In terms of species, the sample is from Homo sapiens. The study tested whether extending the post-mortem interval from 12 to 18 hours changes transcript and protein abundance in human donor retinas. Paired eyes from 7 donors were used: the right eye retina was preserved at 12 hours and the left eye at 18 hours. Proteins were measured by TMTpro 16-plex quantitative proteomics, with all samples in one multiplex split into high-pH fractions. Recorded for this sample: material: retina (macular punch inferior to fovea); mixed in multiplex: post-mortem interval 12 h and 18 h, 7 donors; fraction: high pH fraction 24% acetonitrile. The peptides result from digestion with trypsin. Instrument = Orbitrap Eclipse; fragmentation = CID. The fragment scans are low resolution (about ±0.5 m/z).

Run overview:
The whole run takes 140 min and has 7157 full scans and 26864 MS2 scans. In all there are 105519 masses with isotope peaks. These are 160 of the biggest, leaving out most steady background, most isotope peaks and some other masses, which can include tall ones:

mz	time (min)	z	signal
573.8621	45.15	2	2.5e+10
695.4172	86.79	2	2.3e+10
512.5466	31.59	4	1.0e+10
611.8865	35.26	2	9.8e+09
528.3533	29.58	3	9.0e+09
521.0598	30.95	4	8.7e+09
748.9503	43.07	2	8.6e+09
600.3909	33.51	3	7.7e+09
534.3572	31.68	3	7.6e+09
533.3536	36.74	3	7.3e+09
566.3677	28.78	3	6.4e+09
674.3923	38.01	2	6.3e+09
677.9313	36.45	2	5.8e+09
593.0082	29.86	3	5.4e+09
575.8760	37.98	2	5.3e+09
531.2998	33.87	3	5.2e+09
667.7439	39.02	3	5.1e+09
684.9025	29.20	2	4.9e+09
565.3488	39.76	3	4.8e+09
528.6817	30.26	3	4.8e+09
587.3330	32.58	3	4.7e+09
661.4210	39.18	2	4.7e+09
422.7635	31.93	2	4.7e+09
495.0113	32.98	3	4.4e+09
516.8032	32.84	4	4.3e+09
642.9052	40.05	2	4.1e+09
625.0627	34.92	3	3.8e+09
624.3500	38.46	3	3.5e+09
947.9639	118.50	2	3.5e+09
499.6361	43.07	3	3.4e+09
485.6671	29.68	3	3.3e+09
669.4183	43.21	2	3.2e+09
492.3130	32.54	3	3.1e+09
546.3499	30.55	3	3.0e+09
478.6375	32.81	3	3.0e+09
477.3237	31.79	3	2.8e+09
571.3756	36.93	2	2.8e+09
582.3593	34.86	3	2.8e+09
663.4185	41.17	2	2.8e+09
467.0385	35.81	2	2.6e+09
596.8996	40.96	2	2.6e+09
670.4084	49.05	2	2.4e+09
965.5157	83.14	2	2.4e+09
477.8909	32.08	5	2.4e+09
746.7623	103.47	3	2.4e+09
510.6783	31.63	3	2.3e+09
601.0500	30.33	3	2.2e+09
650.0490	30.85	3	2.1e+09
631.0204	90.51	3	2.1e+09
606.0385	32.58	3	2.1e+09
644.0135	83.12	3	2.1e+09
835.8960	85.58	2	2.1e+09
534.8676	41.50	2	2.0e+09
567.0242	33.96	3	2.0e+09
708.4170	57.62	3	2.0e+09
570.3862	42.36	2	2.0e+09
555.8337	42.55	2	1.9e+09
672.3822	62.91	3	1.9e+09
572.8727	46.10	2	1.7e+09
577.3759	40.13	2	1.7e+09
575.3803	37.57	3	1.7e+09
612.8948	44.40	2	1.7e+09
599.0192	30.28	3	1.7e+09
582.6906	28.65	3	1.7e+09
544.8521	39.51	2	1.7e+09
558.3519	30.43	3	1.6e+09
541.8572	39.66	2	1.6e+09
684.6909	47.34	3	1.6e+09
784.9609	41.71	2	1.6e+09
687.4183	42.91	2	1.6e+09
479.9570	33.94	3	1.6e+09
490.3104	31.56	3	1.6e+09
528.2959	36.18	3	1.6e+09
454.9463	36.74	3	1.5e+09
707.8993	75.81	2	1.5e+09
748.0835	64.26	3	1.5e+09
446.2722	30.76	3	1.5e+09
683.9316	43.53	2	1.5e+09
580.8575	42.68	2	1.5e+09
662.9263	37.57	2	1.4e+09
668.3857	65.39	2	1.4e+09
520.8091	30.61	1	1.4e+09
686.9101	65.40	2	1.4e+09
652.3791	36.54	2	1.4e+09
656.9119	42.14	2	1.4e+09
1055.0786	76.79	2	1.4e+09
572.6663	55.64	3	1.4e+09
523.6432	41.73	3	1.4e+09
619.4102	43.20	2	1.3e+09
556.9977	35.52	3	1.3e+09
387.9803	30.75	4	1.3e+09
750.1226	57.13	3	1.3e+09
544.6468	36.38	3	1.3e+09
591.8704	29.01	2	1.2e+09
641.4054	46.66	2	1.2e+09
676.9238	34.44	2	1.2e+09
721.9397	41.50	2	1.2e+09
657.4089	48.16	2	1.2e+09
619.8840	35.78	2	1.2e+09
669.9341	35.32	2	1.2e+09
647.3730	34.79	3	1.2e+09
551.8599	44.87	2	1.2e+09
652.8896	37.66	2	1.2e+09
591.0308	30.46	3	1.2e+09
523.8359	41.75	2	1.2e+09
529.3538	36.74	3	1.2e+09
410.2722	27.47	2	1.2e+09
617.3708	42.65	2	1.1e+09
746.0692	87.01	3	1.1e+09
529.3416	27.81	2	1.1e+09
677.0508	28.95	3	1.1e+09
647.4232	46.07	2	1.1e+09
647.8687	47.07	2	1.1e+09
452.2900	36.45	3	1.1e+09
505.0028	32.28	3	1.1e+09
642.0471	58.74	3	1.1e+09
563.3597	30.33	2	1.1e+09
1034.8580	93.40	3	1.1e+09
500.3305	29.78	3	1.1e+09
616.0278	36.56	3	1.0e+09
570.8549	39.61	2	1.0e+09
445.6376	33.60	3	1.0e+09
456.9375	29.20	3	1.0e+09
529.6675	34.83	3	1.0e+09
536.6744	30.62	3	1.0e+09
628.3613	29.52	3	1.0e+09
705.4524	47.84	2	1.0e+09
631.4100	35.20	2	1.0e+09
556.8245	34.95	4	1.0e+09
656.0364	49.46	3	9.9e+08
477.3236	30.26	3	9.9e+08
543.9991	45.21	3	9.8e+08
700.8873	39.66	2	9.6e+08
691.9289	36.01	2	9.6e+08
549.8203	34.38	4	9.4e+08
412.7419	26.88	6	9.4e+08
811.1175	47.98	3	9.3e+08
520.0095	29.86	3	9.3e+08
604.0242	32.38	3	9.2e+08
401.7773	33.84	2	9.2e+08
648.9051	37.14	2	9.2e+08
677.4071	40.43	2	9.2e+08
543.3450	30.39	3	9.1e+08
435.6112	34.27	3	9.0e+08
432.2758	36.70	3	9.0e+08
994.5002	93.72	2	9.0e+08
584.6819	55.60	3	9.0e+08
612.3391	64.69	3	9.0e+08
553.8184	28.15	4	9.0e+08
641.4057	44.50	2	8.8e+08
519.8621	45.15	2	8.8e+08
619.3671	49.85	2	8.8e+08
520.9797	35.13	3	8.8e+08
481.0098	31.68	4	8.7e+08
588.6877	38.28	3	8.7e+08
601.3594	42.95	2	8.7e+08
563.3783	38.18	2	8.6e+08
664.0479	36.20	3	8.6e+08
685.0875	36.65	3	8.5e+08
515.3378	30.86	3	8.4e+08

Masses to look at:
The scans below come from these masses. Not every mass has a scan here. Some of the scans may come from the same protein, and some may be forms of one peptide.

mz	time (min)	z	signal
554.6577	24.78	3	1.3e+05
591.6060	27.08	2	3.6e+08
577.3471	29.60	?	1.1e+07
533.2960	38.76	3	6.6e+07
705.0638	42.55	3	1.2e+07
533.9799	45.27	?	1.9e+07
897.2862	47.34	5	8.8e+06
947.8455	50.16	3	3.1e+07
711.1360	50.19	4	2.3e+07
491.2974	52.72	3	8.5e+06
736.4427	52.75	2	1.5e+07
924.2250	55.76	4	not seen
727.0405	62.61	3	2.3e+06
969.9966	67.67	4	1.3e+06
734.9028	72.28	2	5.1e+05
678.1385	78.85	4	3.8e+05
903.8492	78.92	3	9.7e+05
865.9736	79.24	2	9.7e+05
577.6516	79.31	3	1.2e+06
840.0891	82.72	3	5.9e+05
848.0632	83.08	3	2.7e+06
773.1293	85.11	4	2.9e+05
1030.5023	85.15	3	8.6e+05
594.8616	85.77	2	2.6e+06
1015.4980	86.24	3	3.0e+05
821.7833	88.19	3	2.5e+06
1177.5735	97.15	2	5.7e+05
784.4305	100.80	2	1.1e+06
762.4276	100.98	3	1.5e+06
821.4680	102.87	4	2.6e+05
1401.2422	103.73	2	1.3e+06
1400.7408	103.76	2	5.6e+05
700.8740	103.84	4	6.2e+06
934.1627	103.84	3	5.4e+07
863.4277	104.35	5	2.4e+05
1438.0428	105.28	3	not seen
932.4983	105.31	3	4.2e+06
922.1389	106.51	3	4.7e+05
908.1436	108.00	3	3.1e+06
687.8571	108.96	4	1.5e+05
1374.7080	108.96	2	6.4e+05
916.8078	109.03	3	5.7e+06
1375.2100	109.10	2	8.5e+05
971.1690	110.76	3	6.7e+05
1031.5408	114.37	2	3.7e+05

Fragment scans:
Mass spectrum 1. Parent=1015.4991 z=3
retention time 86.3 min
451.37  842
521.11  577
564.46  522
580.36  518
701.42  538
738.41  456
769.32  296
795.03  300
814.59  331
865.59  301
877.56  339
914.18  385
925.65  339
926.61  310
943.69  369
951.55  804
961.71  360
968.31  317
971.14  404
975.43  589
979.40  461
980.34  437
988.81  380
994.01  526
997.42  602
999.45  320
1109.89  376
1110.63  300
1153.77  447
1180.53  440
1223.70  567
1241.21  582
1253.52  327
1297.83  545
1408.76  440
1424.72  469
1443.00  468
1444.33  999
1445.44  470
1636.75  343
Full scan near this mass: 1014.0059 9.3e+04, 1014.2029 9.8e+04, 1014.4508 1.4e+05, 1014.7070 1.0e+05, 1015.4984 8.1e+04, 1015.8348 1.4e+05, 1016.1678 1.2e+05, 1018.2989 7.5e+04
Peak annotations: 451.37 y1+; 564.46 y2+; 701.42 y3+; 769.32 b10++; 814.59 y4+; 961.71 y5+; 1180.53 b7+; 1241.21 b18++; 1297.83 b19++; 1408.76 y9+; 1424.72 b9+; 1636.75 b11+
Top candidate: (tmtpro)-WTDQDDDEDLVDTC(cam)AFLHIK(tmtpro) 90%

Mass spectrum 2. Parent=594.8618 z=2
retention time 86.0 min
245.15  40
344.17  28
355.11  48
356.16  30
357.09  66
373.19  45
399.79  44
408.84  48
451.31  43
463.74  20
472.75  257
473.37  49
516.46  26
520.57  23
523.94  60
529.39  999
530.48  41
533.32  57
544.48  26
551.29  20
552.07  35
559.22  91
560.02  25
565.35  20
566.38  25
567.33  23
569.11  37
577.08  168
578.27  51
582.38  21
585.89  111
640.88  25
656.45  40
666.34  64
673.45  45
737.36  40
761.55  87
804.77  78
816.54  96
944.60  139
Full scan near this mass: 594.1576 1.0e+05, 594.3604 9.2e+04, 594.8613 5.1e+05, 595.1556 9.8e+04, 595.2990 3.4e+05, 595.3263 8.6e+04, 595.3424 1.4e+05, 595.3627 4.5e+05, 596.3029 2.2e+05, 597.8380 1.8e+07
Peak annotations: 245.15 y2+; 373.19 y3+; 533.32 b2+; 559.22 y5+; 585.89 precursor-H2O++; 656.45 y6+; 816.54 b5+; 944.60 b6+
Top candidate: (tmtpro)-DLPSVQLL 98%

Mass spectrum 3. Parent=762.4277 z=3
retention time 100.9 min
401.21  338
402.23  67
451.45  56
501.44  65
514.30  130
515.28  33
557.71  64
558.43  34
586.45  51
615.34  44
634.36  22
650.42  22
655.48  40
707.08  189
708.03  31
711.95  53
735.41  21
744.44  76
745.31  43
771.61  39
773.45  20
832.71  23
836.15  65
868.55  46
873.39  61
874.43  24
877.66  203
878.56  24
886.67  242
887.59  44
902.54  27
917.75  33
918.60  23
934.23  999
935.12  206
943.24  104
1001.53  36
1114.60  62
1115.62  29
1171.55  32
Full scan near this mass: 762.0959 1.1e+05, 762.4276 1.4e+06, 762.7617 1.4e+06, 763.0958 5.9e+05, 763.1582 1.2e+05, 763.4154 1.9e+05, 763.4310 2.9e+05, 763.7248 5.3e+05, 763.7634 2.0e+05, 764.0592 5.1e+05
Peak annotations: 401.21 y3+; 402.23 y3+ iso1; 514.30 y4+; 515.28 y4+ iso1; 615.34 y5+; 650.42 b9++; 707.08 b10++; 744.44 y6+; 745.31 y6+ iso1; 771.61 b11++; 773.45 b4+; 836.15 b12++; 873.39 y7+; 874.43 y7+ iso1; 877.66 b13-H2O++; 886.67 b13++; 902.54 b5+; 934.23 b14-H2O++; 943.24 b14++; 1001.53 b6+; 1171.55 y10+
Top candidate: (tmtpro)-QQLVEVIGQLEETLPER 99%

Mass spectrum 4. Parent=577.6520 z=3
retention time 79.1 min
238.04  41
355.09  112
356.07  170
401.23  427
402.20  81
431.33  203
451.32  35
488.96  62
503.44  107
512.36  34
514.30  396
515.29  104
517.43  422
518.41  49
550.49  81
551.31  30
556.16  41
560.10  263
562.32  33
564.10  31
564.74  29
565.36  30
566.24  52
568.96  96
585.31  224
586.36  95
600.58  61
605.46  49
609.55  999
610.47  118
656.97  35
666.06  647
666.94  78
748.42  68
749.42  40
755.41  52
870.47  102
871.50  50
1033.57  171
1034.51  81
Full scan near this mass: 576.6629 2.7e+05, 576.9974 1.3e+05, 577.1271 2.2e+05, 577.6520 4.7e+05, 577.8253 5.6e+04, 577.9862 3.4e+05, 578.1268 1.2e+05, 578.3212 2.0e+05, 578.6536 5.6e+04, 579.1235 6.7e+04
Peak annotations: 401.23 y3+; 402.20 y3+ iso1; 431.33 b4++; 514.30 y4+; 515.29 y4+ iso1; 517.43 b6++; 562.32 b2+; 564.74 b7-H2O++; 585.31 y5+; 586.36 y5+ iso1; 609.55 b8++; 656.97 b9-H2O++; 666.06 b9++; 748.42 b3+; 749.42 b3+ iso1; 755.41 y7+; 870.47 y8+; 871.50 y8+ iso1; 1033.57 b6+; 1034.51 b6+ iso1
Top candidate: (tmtpro)-EQWLN(deam)GLALPER 99%

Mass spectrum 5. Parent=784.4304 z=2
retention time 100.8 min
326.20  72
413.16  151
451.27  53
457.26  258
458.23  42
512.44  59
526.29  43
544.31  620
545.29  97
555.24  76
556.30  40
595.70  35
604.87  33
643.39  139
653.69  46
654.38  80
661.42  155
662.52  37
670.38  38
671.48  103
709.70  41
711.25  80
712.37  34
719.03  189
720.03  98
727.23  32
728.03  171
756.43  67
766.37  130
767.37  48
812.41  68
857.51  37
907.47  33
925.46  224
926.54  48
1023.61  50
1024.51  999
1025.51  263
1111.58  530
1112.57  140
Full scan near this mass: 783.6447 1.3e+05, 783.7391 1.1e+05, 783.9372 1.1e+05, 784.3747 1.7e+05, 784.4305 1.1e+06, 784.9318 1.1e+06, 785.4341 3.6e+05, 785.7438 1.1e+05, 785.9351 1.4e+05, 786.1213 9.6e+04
Peak annotations: 457.26 y4+; 458.23 y4+ iso1; 526.29 y5-H2O+; 544.31 y5+; 545.29 y5+ iso1; 643.39 y6+; 711.25 b4+; 712.37 b4+ iso1; 756.43 y7+; 812.41 b5+; 857.51 y8+; 907.47 b6-H2O+; 925.46 b6+; 926.54 b6+ iso1; 1024.51 b7+; 1025.51 b7+ iso1; 1111.58 b8+; 1112.57 b8+ iso1
Top candidate: (tmtpro)-DSGFTIVSPLDI 90%

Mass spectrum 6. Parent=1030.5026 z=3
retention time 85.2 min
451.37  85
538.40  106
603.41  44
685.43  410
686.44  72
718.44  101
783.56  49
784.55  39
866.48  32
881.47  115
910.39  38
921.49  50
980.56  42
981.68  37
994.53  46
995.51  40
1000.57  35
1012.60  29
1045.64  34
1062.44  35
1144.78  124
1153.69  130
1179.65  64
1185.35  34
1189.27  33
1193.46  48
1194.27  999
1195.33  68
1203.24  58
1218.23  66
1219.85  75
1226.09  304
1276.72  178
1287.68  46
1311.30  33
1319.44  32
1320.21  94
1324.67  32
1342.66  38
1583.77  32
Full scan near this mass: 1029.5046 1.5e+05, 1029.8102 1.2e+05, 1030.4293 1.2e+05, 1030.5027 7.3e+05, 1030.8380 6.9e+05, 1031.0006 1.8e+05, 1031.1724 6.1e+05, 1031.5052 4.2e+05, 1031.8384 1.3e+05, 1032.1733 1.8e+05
Peak annotations: 451.37 y1+; 538.40 y2+; 603.41 b3+; 685.43 y3+; 686.44 y3+ iso1; 783.56 b12-H2O++; 921.49 b14++; 1000.57 y6+; 1062.44 b7+; 1144.78 b18-H2O++; 1153.69 b18++; 1194.27 b19-H2O++; 1203.24 b19++; 1276.72 b20++; 1311.30 b21-H2O++; 1320.21 b21++; 1583.77 b12+
Top candidate: (tmtpro)-AINPC(cam)SDTTM(ox)TAEEFTDTVFSK(tmtpro) 90%

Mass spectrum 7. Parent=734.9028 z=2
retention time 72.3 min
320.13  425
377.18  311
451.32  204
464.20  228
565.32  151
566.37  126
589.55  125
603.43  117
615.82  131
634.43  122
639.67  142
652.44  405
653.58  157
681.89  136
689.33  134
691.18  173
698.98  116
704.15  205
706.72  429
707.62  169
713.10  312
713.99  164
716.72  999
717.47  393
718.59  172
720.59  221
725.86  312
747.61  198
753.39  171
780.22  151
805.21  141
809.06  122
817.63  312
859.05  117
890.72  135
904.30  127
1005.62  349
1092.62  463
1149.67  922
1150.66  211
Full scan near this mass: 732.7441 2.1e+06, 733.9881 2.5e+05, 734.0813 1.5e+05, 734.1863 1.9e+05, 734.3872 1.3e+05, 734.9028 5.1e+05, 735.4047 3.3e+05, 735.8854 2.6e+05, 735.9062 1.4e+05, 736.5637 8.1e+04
Peak annotations: 320.13 y3+; 377.18 y4+; 464.20 y5+; 565.32 y6+; 603.43 b4+; 652.44 y7+; 653.58 y7+ iso1; 725.86 precursor-H2O++; 753.39 y8+; 817.63 b6+; 1005.62 b8+; 1092.62 b9+; 1149.67 b10+; 1150.66 b10+ iso1
Top candidate: (tmtpro)-GGALLTSTSGPGF 99%

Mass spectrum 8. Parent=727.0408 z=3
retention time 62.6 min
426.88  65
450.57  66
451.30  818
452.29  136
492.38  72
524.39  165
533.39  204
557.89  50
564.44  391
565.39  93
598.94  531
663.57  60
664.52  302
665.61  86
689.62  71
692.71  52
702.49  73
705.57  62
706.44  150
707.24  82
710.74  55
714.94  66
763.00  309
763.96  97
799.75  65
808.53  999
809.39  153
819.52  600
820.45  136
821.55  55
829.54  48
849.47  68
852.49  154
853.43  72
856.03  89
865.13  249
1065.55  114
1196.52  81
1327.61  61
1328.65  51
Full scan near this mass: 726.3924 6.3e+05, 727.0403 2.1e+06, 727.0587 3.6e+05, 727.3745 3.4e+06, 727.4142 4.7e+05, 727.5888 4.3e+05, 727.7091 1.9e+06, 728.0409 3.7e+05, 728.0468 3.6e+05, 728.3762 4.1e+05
Peak annotations: 426.88 y4++; 451.30 y1+; 452.29 y1+ iso1; 492.38 y5++; 524.39 b7-H2O++; 533.39 b7++; 557.89 y6++; 564.44 y2+; 565.39 y2+ iso1; 598.94 b8++; 664.52 b9++; 702.49 b4-H2O+; 706.44 y3-H2O+; 707.24 y3-H2O+ iso1; 808.53 b11++; 849.47 b5+; 852.49 y4+; 853.43 y4+ iso1; 856.03 b12-H2O++; 865.13 b12++; 1065.55 b7+; 1196.52 b8+; 1327.61 b9+; 1328.65 b9+ iso1
Top candidate: (tmtpro)-TVNTESEMMQC(cam)LK(tmtpro) 99%

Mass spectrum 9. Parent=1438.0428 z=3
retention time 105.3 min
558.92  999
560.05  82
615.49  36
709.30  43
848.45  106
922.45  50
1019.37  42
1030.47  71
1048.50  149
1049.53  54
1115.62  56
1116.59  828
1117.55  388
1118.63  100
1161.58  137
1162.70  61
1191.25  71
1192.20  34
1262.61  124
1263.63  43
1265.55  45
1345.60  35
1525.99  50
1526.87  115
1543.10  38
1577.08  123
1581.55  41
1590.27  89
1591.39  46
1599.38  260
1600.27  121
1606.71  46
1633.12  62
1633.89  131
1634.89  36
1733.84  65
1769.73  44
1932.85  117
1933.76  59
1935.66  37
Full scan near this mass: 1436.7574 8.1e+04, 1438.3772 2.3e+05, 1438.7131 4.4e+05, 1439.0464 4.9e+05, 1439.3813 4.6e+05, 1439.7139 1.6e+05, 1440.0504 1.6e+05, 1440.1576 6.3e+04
Peak annotations: 558.92 y8++; 615.49 y9++; 709.30 y3+; 848.45 b5+; 922.45 y6+; 1019.37 y7+; 1030.47 b7-H2O+; 1048.50 b7+; 1049.53 b7+ iso1; 1116.59 y8+; 1117.55 y8+ iso1; 1161.58 b8+; 1162.70 b8+ iso1; 1191.25 y20++; 1262.61 b9+; 1525.99 y26++
Top candidate: (tmtpro)-DDSIITVLTGNGDYYSSGNDLTNFTDIPPGGVEEK(tmtpro) 90%

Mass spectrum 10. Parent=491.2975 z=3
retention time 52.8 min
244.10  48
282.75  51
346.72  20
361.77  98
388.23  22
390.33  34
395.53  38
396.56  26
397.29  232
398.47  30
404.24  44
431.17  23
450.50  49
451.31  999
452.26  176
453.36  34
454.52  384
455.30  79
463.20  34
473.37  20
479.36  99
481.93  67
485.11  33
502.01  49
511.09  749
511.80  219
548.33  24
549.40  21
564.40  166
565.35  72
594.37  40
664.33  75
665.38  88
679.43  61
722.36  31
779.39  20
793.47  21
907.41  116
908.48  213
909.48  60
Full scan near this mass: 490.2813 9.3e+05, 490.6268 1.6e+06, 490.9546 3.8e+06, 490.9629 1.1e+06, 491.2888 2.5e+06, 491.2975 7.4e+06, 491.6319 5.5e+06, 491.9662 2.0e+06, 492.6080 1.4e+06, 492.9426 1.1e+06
Peak annotations: 282.75 y2++; 361.77 b5++; 388.23 b6-H2O++; 397.29 b6++; 404.24 y5++; 451.31 y1+; 452.26 y1+ iso1; 454.52 b7++; 511.09 b8++; 564.40 y2+; 565.35 y2+ iso1; 594.37 b3+; 665.38 b4+; 679.43 y3+; 722.36 b5+; 793.47 b6+; 908.48 b7+; 909.48 b7+ iso1
Top candidate: (tmtpro)-AFAAGADIK(tmtpro) 90% / (tmtpro)-M(ox)LQTNLK(tmtpro) 5%

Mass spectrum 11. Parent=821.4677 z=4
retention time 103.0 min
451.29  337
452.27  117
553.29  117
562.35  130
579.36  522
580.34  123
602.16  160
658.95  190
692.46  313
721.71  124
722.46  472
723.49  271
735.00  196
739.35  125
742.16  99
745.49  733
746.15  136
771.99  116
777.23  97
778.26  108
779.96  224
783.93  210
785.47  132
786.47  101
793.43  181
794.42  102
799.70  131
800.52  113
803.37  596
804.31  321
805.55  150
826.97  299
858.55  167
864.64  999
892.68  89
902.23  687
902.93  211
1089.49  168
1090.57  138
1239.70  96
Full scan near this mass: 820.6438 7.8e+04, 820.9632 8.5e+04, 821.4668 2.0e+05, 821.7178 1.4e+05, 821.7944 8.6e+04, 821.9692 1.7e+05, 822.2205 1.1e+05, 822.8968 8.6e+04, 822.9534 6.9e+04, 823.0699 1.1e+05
Peak annotations: 451.29 y1+; 452.27 y1+ iso1; 562.35 y2-NH3+; 579.36 y2+; 580.34 y2+ iso1; 692.46 y3+; 779.96 b11++; 892.68 b13-H2O++; 1239.70 b16++
Top candidate: (tmtpro)-DALIDELELELDQK(tmtpro)DELIQK(tmtpro) 60%

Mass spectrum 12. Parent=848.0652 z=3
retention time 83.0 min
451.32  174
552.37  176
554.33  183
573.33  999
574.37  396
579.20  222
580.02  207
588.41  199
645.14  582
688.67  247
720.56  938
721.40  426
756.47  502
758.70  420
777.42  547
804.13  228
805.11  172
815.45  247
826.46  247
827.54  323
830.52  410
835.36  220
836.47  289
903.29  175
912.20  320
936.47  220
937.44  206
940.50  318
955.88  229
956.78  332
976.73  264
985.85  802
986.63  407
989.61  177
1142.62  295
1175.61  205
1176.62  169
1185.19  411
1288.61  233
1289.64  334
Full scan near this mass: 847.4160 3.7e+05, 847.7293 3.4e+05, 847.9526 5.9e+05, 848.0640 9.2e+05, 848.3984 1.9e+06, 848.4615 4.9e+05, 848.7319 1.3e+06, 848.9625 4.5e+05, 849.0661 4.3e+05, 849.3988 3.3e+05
Peak annotations: 573.33 y5+; 574.37 y5+ iso1; 588.41 b8++; 688.67 b10++; 720.56 y6+; 721.40 y6+ iso1; 804.13 b12++; 826.46 b5+; 835.36 y7+; 912.20 b14++; 936.47 y8+; 976.73 b15-H2O++; 985.85 b15++; 989.61 y9-H2O+; 1175.61 b8+; 1176.62 b8+ iso1; 1288.61 b9+
Top candidate: (tmtpro)-SM(ox)SSIDSFISC(cam)ATDFPEATR 90%

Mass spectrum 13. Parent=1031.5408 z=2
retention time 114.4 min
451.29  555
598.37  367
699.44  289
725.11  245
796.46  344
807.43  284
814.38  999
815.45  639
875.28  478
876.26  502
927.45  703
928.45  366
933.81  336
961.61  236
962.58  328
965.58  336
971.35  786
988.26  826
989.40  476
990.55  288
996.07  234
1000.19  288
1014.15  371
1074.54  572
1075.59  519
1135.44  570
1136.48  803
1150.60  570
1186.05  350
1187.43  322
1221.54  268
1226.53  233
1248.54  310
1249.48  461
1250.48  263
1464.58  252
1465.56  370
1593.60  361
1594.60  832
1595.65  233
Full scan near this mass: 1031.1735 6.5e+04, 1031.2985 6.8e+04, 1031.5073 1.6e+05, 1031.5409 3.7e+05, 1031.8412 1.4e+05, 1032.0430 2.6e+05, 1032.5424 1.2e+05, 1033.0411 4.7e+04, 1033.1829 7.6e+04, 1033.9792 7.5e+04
Peak annotations: 451.29 y1+; 598.37 y2+; 699.44 y3+; 814.38 y4+; 815.45 y4+ iso1; 875.28 b8+; 927.45 y5+; 928.45 y5+ iso1; 988.26 b9+; 989.40 b9+ iso1; 1074.54 y6+; 1135.44 b10+; 1187.43 y7+; 1248.54 b11+; 1464.58 b13+
Top candidate: (ac)-AVDSAM(ox)ELLFLDTFK(tmtpro) 99%

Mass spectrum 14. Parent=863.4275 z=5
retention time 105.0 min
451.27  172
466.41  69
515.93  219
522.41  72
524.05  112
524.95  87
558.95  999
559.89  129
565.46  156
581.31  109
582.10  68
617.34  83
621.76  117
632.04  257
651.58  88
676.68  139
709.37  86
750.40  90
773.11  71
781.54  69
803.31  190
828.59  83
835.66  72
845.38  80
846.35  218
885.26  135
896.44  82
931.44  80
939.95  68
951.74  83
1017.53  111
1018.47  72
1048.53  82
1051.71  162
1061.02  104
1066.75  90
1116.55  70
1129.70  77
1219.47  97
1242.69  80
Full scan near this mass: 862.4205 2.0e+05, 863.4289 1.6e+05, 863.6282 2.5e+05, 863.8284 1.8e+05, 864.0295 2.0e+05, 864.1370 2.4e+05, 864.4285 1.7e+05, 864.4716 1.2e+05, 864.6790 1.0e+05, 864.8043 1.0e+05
Peak annotations: 451.27 y1+; 558.95 y8++; 632.04 b9++; 709.37 y3+; 931.44 b6-H2O+; 1048.53 b7+; 1116.55 y8+
Top candidate: (tmtpro)-DDSIITVLTGN(deam)GDYYSSGNDLTNFTDIPPGGVEEK(tmtpro) 40% / (tmtpro)-DDSIITVLTGNGDYYSSGN(deam)DLTNFTDIPPGGVEEK(tmtpro) 10% / (tmtpro)-DDSIITVLTGNGDYYSSGNDLTN(deam)FTDIPPGGVEEK(tmtpro) 10%

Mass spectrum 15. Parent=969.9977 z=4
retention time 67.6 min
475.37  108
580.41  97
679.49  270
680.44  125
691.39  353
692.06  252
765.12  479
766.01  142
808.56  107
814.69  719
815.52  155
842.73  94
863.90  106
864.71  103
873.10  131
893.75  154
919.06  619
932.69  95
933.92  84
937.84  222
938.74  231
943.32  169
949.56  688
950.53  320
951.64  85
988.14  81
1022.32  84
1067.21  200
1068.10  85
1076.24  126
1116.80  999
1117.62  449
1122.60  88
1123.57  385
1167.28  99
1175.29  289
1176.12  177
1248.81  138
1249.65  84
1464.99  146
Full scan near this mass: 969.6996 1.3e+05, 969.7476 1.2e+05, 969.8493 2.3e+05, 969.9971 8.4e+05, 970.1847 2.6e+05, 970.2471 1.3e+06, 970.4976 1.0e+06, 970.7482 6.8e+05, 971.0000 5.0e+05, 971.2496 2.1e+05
Peak annotations: 475.37 y6++; 691.39 y7++; 765.12 y8++; 808.56 b5+ or b13++; 814.69 y9++; 873.10 b14-H2O++; 938.74 y20+++; 943.32 y12++; 949.56 y6+; 950.53 y6+ iso1; 988.14 b16-H2O++; 1067.21 b18-H2O++; 1076.24 b18++; 1116.80 b19-H2O++; 1122.60 y15-H2O++; 1175.29 b20++; 1248.81 b21++; 1464.99 b22++
Top candidate: (tmtpro)-TEDGTANAGSDYEFTEGTVVFK(tmtpro)PGDTQK(tmtpro) 90%

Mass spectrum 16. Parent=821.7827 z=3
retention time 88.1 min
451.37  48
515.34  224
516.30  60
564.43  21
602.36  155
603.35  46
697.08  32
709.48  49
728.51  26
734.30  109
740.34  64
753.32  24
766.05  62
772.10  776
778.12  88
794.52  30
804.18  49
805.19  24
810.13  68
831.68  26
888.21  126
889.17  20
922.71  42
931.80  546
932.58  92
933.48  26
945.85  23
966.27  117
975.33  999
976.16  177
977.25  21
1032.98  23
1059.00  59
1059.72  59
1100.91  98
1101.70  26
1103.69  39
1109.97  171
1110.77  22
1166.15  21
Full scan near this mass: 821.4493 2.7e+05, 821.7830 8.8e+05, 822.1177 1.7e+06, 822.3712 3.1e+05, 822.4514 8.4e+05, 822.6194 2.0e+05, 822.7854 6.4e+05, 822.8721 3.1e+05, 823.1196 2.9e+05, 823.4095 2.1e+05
Peak annotations: no assignments
Top candidate: no confident match

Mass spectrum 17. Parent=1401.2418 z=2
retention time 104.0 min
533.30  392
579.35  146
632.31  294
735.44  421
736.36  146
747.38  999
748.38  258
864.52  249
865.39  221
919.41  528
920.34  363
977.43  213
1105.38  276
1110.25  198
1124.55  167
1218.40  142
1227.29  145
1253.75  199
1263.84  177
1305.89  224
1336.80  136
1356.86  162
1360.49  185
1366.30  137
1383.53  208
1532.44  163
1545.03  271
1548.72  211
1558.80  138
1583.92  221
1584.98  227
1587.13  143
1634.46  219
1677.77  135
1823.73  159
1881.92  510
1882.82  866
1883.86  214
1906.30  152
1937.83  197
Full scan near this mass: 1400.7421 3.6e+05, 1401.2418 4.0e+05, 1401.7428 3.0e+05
Peak annotations: 533.30 b2+; 579.35 y2+; 632.31 b3+; 735.44 y4+; 736.36 y4+ iso1; 747.38 b4+; 748.38 b4+ iso1; 864.52 y5+; 919.41 b6+; 920.34 b6+ iso1; 977.43 y6+; 1105.38 b8+; 1124.55 y7+; 1218.40 b9+; 1253.75 y8+; 1823.73 b14+; 1881.92 y14+
Top candidate: (tmtpro)-IDVN(deam)GDGELSLEEFIEGVQK(tmtpro) isolated at M+1 90%

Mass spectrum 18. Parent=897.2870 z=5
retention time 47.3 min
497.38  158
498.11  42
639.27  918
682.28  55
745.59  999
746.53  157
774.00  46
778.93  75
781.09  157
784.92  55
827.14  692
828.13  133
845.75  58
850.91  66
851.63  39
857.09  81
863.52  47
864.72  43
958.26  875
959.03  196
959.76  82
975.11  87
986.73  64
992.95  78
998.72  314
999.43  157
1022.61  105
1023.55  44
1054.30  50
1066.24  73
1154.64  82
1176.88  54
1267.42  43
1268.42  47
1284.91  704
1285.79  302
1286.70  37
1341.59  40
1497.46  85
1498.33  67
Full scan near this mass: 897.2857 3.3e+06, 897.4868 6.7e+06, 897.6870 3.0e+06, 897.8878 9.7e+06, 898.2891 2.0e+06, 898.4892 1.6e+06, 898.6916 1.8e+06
Peak annotations: 745.59 y8++; 781.09 y9++; 827.14 b10++; 863.52 y5+; 958.26 y12++; 1022.61 b7+; 1023.55 b7+ iso1; 1054.30 b15++; 1066.24 y14++; 1154.64 y25+++; 1176.88 b18++; 1284.91 b20++; 1497.46 b24++
Top candidate: (tmtpro)-EEASTSLPTK(tmtpro)PTQGASSASEPQEAPPK(tmtpro)PAEDK(tmtpro) 90%

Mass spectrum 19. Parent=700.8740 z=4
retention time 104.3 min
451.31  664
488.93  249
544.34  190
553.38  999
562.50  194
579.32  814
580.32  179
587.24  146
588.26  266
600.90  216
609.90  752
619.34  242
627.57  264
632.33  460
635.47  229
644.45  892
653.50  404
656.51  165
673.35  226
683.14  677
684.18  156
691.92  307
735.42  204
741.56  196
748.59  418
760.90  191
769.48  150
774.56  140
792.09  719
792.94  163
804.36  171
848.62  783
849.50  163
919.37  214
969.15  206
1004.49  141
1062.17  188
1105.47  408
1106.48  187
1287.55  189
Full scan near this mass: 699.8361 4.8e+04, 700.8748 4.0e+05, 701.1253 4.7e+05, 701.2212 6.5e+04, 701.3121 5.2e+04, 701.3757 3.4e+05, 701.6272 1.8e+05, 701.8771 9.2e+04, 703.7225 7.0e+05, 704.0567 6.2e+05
Peak annotations: 451.31 y1+; 553.38 b8++; 579.32 y2+; 580.32 y2+ iso1; 609.90 b9++; 627.57 y8++; 632.33 b3+; 644.45 b10-H2O++; 653.50 b10++; 691.92 y9++; 735.42 y4+; 748.59 y10++; 774.56 b12++; 792.09 y11++; 804.36 b5+; 848.62 y12++; 919.37 b6+; 969.15 b15++; 1062.17 b17++; 1105.47 b8+; 1106.48 b8+ iso1; 1287.55 b10-H2O+
Top candidate: (tmtpro)-IDVN(deam)GDGELSLEEFIEGVQK(tmtpro) 95%

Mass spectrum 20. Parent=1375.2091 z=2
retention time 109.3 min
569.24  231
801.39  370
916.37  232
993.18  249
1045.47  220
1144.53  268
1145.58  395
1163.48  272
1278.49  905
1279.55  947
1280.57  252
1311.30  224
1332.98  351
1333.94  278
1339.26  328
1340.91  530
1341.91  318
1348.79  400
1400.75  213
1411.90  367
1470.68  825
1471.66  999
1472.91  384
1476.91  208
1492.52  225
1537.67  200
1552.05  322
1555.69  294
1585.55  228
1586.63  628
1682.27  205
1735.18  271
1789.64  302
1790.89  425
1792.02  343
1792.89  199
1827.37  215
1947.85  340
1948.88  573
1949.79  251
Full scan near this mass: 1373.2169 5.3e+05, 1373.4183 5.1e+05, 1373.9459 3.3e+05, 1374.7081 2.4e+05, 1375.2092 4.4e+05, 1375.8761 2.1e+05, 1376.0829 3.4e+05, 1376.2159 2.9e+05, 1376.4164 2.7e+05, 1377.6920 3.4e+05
Peak annotations: 569.24 b2+; 801.39 b4+; 916.37 y8+; 1045.47 y9+; 1144.53 y10+; 1163.48 b8+; 1278.49 b9+; 1470.68 y13+; 1586.63 b12-H2O+; 1947.85 y18+
Top candidate: (tmtpro)-TYTMGTGFDVNIVEEELGIISR isolated at M+1 85%

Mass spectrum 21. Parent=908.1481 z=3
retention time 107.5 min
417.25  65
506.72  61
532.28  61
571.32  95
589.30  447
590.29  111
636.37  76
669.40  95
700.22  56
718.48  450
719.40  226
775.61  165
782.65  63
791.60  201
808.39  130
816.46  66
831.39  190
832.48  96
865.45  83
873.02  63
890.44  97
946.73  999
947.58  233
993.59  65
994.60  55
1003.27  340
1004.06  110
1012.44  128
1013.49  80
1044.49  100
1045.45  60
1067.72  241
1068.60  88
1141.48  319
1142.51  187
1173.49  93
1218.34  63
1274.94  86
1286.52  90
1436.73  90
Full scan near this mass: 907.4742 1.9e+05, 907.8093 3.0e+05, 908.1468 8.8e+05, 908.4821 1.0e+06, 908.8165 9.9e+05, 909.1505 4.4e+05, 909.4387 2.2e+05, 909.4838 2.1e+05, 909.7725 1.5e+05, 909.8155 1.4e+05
Peak annotations: 417.25 y3+; 506.72 b7++; 532.28 y4+; 571.32 y5-H2O+ or b8++; 589.30 y5+; 590.29 y5+ iso1; 636.37 b3+; 669.40 b10++; 700.22 y6-H2O+; 718.48 y6+; 775.61 b12++; 791.60 y14++; 808.39 b5+; 831.39 y7+; 832.48 y7+ iso1; 865.45 b6+; 946.73 b15++; 993.59 y18++; 1003.27 b16++; 1012.44 b7+; 1013.49 b7+ iso1; 1044.49 y9+; 1045.45 y9+ iso1; 1067.72 b17++; 1141.48 b8+; 1142.51 b8+ iso1; 1173.49 y10+; 1218.34 b20++; 1274.94 b21++; 1286.52 y11+; 1436.73 b11+
Top candidate: (tmtpro)-SMITAGFEPVVIENVLEGDELR 99%

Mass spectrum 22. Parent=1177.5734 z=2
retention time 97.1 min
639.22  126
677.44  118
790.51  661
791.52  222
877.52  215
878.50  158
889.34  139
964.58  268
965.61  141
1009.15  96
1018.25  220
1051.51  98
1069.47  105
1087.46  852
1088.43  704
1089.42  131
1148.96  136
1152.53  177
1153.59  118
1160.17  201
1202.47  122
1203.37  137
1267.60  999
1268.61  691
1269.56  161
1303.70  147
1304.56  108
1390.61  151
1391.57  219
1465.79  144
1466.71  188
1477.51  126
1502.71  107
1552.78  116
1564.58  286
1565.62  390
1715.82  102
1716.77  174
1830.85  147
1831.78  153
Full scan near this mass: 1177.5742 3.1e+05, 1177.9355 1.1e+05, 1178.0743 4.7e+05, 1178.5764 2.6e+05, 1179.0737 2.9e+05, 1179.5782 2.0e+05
Peak annotations: 639.22 y6+; 677.44 b4+; 790.51 b5+; 791.52 b5+ iso1; 877.52 b6+; 889.34 y8+; 964.58 b7+; 965.61 b7+ iso1; 1051.51 b8+; 1069.47 y10-H2O+; 1087.46 y10+; 1088.43 y10+ iso1; 1152.53 b9+; 1153.59 b9+ iso1; 1202.47 y11+; 1267.60 b10+; 1268.61 b10+ iso1; 1303.70 y12+; 1304.56 y12+ iso1; 1390.61 y13+; 1465.79 b12+; 1477.51 y14+; 1552.78 b13+; 1564.58 y15+; 1715.82 b14+; 1830.85 b15+; 1831.78 b15+ iso1
Top candidate: (tmtpro)-TLSAISSSTDPTSYDGFGPF 99%

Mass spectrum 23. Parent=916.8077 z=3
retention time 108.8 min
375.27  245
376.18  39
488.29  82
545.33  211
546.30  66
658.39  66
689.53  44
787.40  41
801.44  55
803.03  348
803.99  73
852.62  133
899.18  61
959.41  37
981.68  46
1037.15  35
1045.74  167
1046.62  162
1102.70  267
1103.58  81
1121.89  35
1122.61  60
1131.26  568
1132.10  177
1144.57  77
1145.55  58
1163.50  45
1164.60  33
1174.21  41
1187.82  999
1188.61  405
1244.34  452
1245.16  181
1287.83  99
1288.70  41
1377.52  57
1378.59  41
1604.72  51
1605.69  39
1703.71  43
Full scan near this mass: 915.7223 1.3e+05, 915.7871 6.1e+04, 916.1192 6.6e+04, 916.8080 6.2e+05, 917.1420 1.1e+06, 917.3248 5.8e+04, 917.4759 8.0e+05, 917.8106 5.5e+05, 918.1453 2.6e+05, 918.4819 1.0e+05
Peak annotations: 375.27 y3+; 376.18 y3+ iso1; 488.29 y4+; 545.33 y5+; 546.30 y5+ iso1; 658.39 y6+; 787.40 y7+; 801.44 b4+; 803.03 b12++; 852.62 b13++; 959.41 b6+; 981.68 b15++; 1037.15 b16-H2O++; 1045.74 b16++ or y9+; 1102.70 b17++; 1131.26 b18++; 1144.57 y10+; 1187.82 b19++; 1244.34 b20++; 1287.83 b21++; 1377.52 b10+; 1378.59 b10+ iso1; 1604.72 b12+; 1605.69 b12+ iso1; 1703.71 b13+
Top candidate: (tmtpro)-TYTMGTGFDVNIVEEELGIISR 99%

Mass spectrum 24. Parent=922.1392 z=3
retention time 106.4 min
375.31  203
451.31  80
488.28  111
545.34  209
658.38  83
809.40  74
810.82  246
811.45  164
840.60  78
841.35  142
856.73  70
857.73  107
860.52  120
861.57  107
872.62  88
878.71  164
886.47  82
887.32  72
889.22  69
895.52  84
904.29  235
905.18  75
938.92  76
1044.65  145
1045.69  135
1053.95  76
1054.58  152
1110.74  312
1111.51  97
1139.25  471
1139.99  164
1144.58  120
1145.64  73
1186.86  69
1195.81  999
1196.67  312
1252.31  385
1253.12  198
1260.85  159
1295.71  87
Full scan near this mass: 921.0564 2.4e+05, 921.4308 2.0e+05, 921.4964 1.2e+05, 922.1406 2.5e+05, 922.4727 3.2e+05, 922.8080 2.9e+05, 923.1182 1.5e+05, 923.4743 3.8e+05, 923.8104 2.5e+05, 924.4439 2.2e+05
Compared with scan 23, the neutral mass is about 15.99 Da heavier. Recurring here: that scan's y3+, y4+, y5+, y6+ and y10+. Shifted by that mass, divided by the ion's charge: scan 23's b12++ to 810.82, b13++ to 860.52, b17++ to 1110.74, b18++ to 1139.25, b19++ to 1195.81.
Peak annotations: 375.31 y3+; 488.28 y4+; 545.34 y5+; 658.38 y6+; 810.82 b12++; 860.52 b13++; 886.47 y16-H2O++; 895.52 y16++; 1053.95 b16++; 1110.74 b17++; 1139.25 b18++; 1144.58 y10+; 1145.64 y10+ iso1; 1186.86 b19-H2O++; 1195.81 b19++; 1252.31 b20++; 1295.71 b21++
Top candidate: (tmtpro)-TYTM(ox)GTGFDVNIVEEELGIISR 90%

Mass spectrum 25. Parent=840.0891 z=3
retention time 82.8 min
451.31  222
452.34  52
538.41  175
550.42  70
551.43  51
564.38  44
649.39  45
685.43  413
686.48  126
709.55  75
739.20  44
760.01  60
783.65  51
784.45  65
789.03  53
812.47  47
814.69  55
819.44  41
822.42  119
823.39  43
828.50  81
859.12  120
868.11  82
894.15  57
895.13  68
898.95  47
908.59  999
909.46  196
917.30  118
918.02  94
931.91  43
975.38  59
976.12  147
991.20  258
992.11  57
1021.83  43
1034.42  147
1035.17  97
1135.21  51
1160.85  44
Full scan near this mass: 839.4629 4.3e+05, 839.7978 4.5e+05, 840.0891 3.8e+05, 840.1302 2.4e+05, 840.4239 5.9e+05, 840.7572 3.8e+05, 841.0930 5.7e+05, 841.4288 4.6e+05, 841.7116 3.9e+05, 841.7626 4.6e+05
Relative to scan 6, this peptide measures about 571.24 Da lighter. Recurring here: that scan's y1+, y2+ and y3+. Moved by the same mass, divided by the ion's charge: that scan's b18++ to 868.11 (b13++ here), b19++ to 917.30 (b14++ here), b20++ to 991.20 (b15++ here), b21++ to 1034.42 (b16++ here).
Peak annotations: 451.31 y1+; 452.34 y1+ iso1; 538.41 y2+; 685.43 y3+; 686.48 y3+ iso1; 760.01 b11++; 784.45 y4+; 812.47 a5+; 822.42 b5-H2O+; 823.39 b5-H2O+ iso1; 859.12 b13-H2O++; 868.11 b13++; 908.59 b14-H2O++; 917.30 b14++; 991.20 b15++; 1034.42 b16++
Top candidate: (tmtpro)-SDTTMTAEEFTDTVFSK(tmtpro) 90%

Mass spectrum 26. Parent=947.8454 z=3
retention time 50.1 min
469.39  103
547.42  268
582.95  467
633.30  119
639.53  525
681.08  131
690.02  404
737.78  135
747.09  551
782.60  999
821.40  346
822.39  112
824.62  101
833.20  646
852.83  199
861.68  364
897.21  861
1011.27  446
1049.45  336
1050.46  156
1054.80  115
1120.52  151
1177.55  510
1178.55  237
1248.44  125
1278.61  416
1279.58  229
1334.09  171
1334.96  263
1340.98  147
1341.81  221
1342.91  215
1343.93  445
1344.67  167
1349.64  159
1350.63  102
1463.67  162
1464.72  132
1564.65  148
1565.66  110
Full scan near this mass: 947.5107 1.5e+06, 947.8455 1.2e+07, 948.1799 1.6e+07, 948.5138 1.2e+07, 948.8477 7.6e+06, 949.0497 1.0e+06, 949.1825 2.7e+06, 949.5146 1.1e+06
Peak annotations: 469.39 b3++; 547.42 b5++; 582.95 b6++; 633.30 y6+; 639.53 b7++ or y13++; 690.02 b8++; 747.09 b9++; 782.60 b10++ or y16++; 821.40 y8+; 822.39 y8+ iso1; 833.20 b11++; 861.68 b12++; 897.21 b13++; 1011.27 b15++; 1049.45 y10+; 1050.46 y10+ iso1; 1054.80 b16++; 1120.52 y11+; 1177.55 y12+; 1178.55 y12+ iso1; 1248.44 b20++; 1278.61 y13+; 1279.58 y13+ iso1; 1334.09 b22++; 1349.64 y14+; 1350.63 y14+ iso1; 1463.67 y15+; 1464.72 y15+ iso1; 1564.65 y16+; 1565.66 y16+ iso1
Top candidate: (tmtpro)-K(tmtpro)AEGVALTNATGAVESTSQAGDR 99%

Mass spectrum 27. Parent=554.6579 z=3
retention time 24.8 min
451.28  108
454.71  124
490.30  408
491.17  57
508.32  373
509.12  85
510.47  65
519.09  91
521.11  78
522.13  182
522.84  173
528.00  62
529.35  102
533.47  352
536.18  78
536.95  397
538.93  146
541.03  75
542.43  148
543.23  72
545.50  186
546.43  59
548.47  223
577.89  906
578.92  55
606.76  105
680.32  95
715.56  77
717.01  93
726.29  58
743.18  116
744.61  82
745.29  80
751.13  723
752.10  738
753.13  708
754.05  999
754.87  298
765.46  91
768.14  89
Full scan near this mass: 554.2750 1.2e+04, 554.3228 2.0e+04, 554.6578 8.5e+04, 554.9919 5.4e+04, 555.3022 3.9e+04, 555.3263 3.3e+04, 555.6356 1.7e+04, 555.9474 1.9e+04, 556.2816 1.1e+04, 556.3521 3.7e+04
Peak annotations: no assignments
Top candidate: none found

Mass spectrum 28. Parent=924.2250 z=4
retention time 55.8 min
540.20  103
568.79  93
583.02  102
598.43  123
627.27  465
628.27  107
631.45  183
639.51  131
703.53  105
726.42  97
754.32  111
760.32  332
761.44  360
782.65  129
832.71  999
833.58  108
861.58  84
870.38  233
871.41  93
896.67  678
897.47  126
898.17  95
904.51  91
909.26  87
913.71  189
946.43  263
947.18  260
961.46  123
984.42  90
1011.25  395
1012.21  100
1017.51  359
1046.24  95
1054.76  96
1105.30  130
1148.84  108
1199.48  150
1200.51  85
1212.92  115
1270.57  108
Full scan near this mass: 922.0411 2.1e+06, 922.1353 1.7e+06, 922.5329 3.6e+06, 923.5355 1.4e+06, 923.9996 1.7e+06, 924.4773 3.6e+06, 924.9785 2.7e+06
Against scan 26, this peptide measures about 852.36 Da heavier. The peaks in common include that scan's b6++, b12++, b15++ and b16++.
Peak annotations: 540.20 y4+; 583.02 b6++; 627.27 y5+; 628.27 y5+ iso1; 639.51 b7++; 726.42 y6+; 782.65 b10++; 861.58 b12++; 870.38 y8+; 871.41 y8+ iso1; 961.46 b24+++; 1011.25 b15++; 1054.76 b16++; 1105.30 b17++; 1148.84 b18++; 1199.48 y11+; 1200.51 y11+ iso1; 1212.92 b19++; 1270.57 y12+
Top candidate: (tmtpro)-K(tmtpro)AEGVALTNATGAVESTSQAGDR(cit)GSVSSYDR 90%

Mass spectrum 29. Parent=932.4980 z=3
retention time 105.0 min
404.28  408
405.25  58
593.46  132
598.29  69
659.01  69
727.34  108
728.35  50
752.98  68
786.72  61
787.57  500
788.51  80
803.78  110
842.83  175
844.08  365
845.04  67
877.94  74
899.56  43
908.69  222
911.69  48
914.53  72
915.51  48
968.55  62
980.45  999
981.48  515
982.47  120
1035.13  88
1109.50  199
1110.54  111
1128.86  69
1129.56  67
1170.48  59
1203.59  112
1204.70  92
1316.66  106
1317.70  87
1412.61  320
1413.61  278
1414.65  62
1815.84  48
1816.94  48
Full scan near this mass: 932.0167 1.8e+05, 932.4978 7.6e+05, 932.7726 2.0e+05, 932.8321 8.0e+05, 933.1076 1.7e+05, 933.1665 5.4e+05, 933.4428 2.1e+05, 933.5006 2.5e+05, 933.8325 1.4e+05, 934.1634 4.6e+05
Peak annotations: 404.28 b1+; 405.25 b1+ iso1; 598.29 y4+; 659.01 b10++; 727.34 y5+; 728.35 y5+ iso1; 787.57 b12++; 844.08 b13++; 899.56 b14-H2O++; 908.69 b14++; 980.45 y8+; 981.48 y8+ iso1; 1035.13 b17++; 1109.50 y9+; 1110.54 y9+ iso1; 1203.59 b9+; 1204.70 b9+ iso1; 1316.66 b10+; 1317.70 b10+ iso1; 1815.84 b14+; 1816.94 b14+ iso1
Top candidate: (tmtpro)-VPGDQTSTIIQELEPGVEYFIR 90%

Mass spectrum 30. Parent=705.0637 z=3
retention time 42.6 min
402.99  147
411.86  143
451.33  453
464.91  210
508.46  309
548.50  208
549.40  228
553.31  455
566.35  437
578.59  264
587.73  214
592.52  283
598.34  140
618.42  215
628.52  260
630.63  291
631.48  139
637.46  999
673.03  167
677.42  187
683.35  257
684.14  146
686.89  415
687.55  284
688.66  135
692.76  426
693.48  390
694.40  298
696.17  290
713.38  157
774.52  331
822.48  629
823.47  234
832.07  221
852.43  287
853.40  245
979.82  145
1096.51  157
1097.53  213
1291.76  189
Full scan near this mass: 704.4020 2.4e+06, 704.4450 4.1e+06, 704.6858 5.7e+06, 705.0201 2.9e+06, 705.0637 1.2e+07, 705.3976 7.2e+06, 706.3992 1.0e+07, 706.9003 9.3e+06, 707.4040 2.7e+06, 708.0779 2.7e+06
Peak annotations: 411.86 y4++; 451.33 y1+; 549.40 y2-NH3+; 553.31 b8++; 566.35 y2+; 618.42 b3+; 637.46 b10-H2O++; 677.42 y3-NH3+ or a4+; 694.40 y3+; 774.52 b12++; 822.48 y4+; 823.47 y4+ iso1; 832.07 b13++; 1291.76 b10+
Top candidate: (tmtpro)-LTVSQGNTSVQQDK(tmtpro) 90%

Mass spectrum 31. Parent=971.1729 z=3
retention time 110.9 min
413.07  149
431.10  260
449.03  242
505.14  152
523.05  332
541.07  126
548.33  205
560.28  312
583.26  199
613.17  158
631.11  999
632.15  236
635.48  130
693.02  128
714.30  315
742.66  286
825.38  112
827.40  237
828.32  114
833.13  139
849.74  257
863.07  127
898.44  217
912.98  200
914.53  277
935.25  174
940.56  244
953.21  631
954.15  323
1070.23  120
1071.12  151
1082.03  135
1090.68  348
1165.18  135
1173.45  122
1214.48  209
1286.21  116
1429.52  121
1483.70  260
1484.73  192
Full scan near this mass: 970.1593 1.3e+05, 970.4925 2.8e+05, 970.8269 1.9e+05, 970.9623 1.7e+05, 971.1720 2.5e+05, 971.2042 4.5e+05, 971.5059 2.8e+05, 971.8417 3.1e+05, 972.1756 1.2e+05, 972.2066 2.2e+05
Peak annotations: 560.28 b3+; 583.26 y5+; 635.48 b10++; 693.02 b11++; 714.30 y6+; 742.66 b12++; 827.40 y7+; 828.32 y7+ iso1; 849.74 b14++; 914.53 y8+; 940.56 b7+; 1090.68 b19-H2O++ or y20-H2O++; 1165.18 b20++; 1214.48 y11+; 1286.21 b22++; 1483.70 b12+; 1484.73 b12+ iso1
Top candidate: (tmtpro)-AALPGILSELDVDVNEGSLMELQGH 90%

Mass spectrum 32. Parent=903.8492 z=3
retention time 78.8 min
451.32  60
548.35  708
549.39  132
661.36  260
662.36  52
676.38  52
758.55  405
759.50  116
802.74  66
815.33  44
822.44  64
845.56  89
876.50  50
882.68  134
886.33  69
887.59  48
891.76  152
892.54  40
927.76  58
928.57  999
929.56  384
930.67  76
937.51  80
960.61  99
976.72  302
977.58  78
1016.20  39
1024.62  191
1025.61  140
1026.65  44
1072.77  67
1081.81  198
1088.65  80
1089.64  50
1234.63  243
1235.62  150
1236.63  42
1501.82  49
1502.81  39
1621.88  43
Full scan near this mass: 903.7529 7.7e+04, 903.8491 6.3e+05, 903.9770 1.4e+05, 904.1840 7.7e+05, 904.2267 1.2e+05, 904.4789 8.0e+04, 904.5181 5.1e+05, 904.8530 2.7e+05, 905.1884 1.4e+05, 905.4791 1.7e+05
Peak annotations: 451.32 y1+; 548.35 y2+; 549.39 y2+ iso1; 661.36 b4+; 662.36 b4+ iso1; 758.55 y4+; 759.50 y4+ iso1; 815.33 b6+; 845.56 y5+; 882.68 y14-H2O++; 891.76 y14++; 928.57 b7+; 929.56 b7+ iso1; 960.61 y6+; 976.72 y16++ or b17++; 1072.77 b19-H2O++; 1081.81 b19++; 1088.65 y7+; 1089.64 y7+ iso1; 1621.88 b14+
Top candidate: (tmtpro)-VDAAPGIPPAVESIQDSPLPK(tmtpro) 99%

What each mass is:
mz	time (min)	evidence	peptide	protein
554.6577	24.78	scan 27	unlabelled	-
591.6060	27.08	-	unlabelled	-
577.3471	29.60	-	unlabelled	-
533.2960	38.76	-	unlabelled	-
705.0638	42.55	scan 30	(tmtpro)-LTVSQGNTSVQQDK(tmtpro)	KIF21A
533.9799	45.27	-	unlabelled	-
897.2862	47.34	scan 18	(tmtpro)-EEASTSLPTK(tmtpro)PTQGASSASEPQEAPPK(tmtpro)PAEDK(tmtpro)	CLPTM1
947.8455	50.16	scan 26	(tmtpro)-K(tmtpro)AEGVALTNATGAVESTSQAGDR	PACSIN1
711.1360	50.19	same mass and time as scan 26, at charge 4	(tmtpro)-K(tmtpro)AEGVALTNATGAVESTSQAGDR	PACSIN1
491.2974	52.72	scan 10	(tmtpro)-AFAAGADIK(tmtpro)	-
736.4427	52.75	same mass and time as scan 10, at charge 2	(tmtpro)-AFAAGADIK(tmtpro)	-
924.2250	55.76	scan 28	(tmtpro)-K(tmtpro)AEGVALTNATGAVESTSQAGDR(cit)GSVSSYDR	PACSIN1
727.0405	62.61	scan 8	(tmtpro)-TVNTESEMMQC(cam)LK(tmtpro)	KIF21A
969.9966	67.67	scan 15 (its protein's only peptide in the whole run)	(tmtpro)-TEDGTANAGSDYEFTEGTVVFK(tmtpro)PGDTQK(tmtpro)	SLC8A1 (rests on one peptide)
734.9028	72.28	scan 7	(tmtpro)-GGALLTSTSGPGF	ERLIN2
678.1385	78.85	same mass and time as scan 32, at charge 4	(tmtpro)-VDAAPGIPPAVESIQDSPLPK(tmtpro)	TBCC
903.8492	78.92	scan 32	(tmtpro)-VDAAPGIPPAVESIQDSPLPK(tmtpro)	TBCC
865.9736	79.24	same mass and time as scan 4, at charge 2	(tmtpro)-EQWLN(deam)GLALPER	SPTBN2
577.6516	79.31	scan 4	(tmtpro)-EQWLN(deam)GLALPER	SPTBN2
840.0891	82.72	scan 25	(tmtpro)-SDTTMTAEEFTDTVFSK(tmtpro)	GUCA1A
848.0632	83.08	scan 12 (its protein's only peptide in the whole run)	(tmtpro)-SM(ox)SSIDSFISC(cam)ATDFPEATR	KCNB1 (rests on one peptide)
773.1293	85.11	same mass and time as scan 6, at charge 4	(tmtpro)-AINPC(cam)SDTTM(ox)TAEEFTDTVFSK(tmtpro)	GUCA1A
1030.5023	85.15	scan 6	(tmtpro)-AINPC(cam)SDTTM(ox)TAEEFTDTVFSK(tmtpro)	GUCA1A
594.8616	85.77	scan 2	(tmtpro)-DLPSVQLL	SPTBN2 (or a close relative)
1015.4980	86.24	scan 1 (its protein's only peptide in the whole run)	(tmtpro)-WTDQDDDEDLVDTC(cam)AFLHIK(tmtpro)	CD302 (or a close relative) (rests on one peptide)
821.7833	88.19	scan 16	unlabelled	-
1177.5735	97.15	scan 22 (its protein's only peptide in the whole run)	(tmtpro)-TLSAISSSTDPTSYDGFGPF	OAT (rests on one peptide)
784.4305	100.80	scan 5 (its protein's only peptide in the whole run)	(tmtpro)-DSGFTIVSPLDI	TBC1D5 (rests on one peptide)
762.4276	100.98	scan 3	(tmtpro)-QQLVEVIGQLEETLPER	SYNM
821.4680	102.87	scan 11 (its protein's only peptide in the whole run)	(tmtpro)-DALIDELELELDQK(tmtpro)DELIQK(tmtpro) (uncertain)	PRKG1, if the peptide is right (rests on one peptide)
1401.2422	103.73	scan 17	(tmtpro)-IDVN(deam)GDGELSLEEFIEGVQK(tmtpro) isolated at M+1	GUCA1A
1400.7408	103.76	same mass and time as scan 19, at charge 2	(tmtpro)-IDVN(deam)GDGELSLEEFIEGVQK(tmtpro)	GUCA1A
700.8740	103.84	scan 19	(tmtpro)-IDVN(deam)GDGELSLEEFIEGVQK(tmtpro)	GUCA1A
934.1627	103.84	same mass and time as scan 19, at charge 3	(tmtpro)-IDVN(deam)GDGELSLEEFIEGVQK(tmtpro)	GUCA1A
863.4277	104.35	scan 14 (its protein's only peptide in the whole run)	(tmtpro)-DDSIITVLTGN(deam)GDYYSSGNDLTNFTDIPPGGVEEK(tmtpro) (only a guess)	ECI2, if the peptide is right (rests on one peptide)
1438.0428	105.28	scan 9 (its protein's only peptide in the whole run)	(tmtpro)-DDSIITVLTGNGDYYSSGNDLTNFTDIPPGGVEEK(tmtpro)	ECI2 (rests on one peptide)
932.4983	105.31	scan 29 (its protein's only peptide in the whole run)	(tmtpro)-VPGDQTSTIIQELEPGVEYFIR	TNC (rests on one peptide)
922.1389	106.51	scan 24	(tmtpro)-TYTM(ox)GTGFDVNIVEEELGIISR	KIF21A
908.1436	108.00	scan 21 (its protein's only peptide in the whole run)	(tmtpro)-SMITAGFEPVVIENVLEGDELR	SEPSECS (rests on one peptide)
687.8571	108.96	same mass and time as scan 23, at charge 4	(tmtpro)-TYTMGTGFDVNIVEEELGIISR	KIF21A
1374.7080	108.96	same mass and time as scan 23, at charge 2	(tmtpro)-TYTMGTGFDVNIVEEELGIISR	KIF21A
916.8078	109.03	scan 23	(tmtpro)-TYTMGTGFDVNIVEEELGIISR	KIF21A
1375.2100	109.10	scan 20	(tmtpro)-TYTMGTGFDVNIVEEELGIISR isolated at M+1	KIF21A
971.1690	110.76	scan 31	(tmtpro)-AALPGILSELDVDVNEGSLMELQGH	NUP205
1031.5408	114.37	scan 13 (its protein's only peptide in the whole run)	(ac)-AVDSAM(ox)ELLFLDTFK(tmtpro)	VIRMA (rests on one peptide)

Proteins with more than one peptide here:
- Scans 2 and 4: 2 peptides of Spectrin beta chain, non-erythrocytic 2 (SPTBN2, O15020). These scans cover residues 872-883 and 1519-1526 of its 2390 residues. 1 of the peptides could also come from a close relative.
- Scans 6, 17, 19 and 25: 3 peptides of Guanylyl cyclase-activating protein 1 (GUCA1A, P43080). These scans cover residues 121-162 of its 201 residues.
- Scans 8, 20, 23, 24 and 30: 3 peptides of Kinesin-like protein KIF21A (KIF21A, Q7Z4S6). These scans cover residues 95-116, 194-206 and 1290-1303 of its 1674 residues.
- Scans 26 and 28: 2 peptides of Protein kinase C and casein kinase substrate in neurons protein 1 (PACSIN1, Q9BY11). These scans cover residues 322-352 of its 444 residues.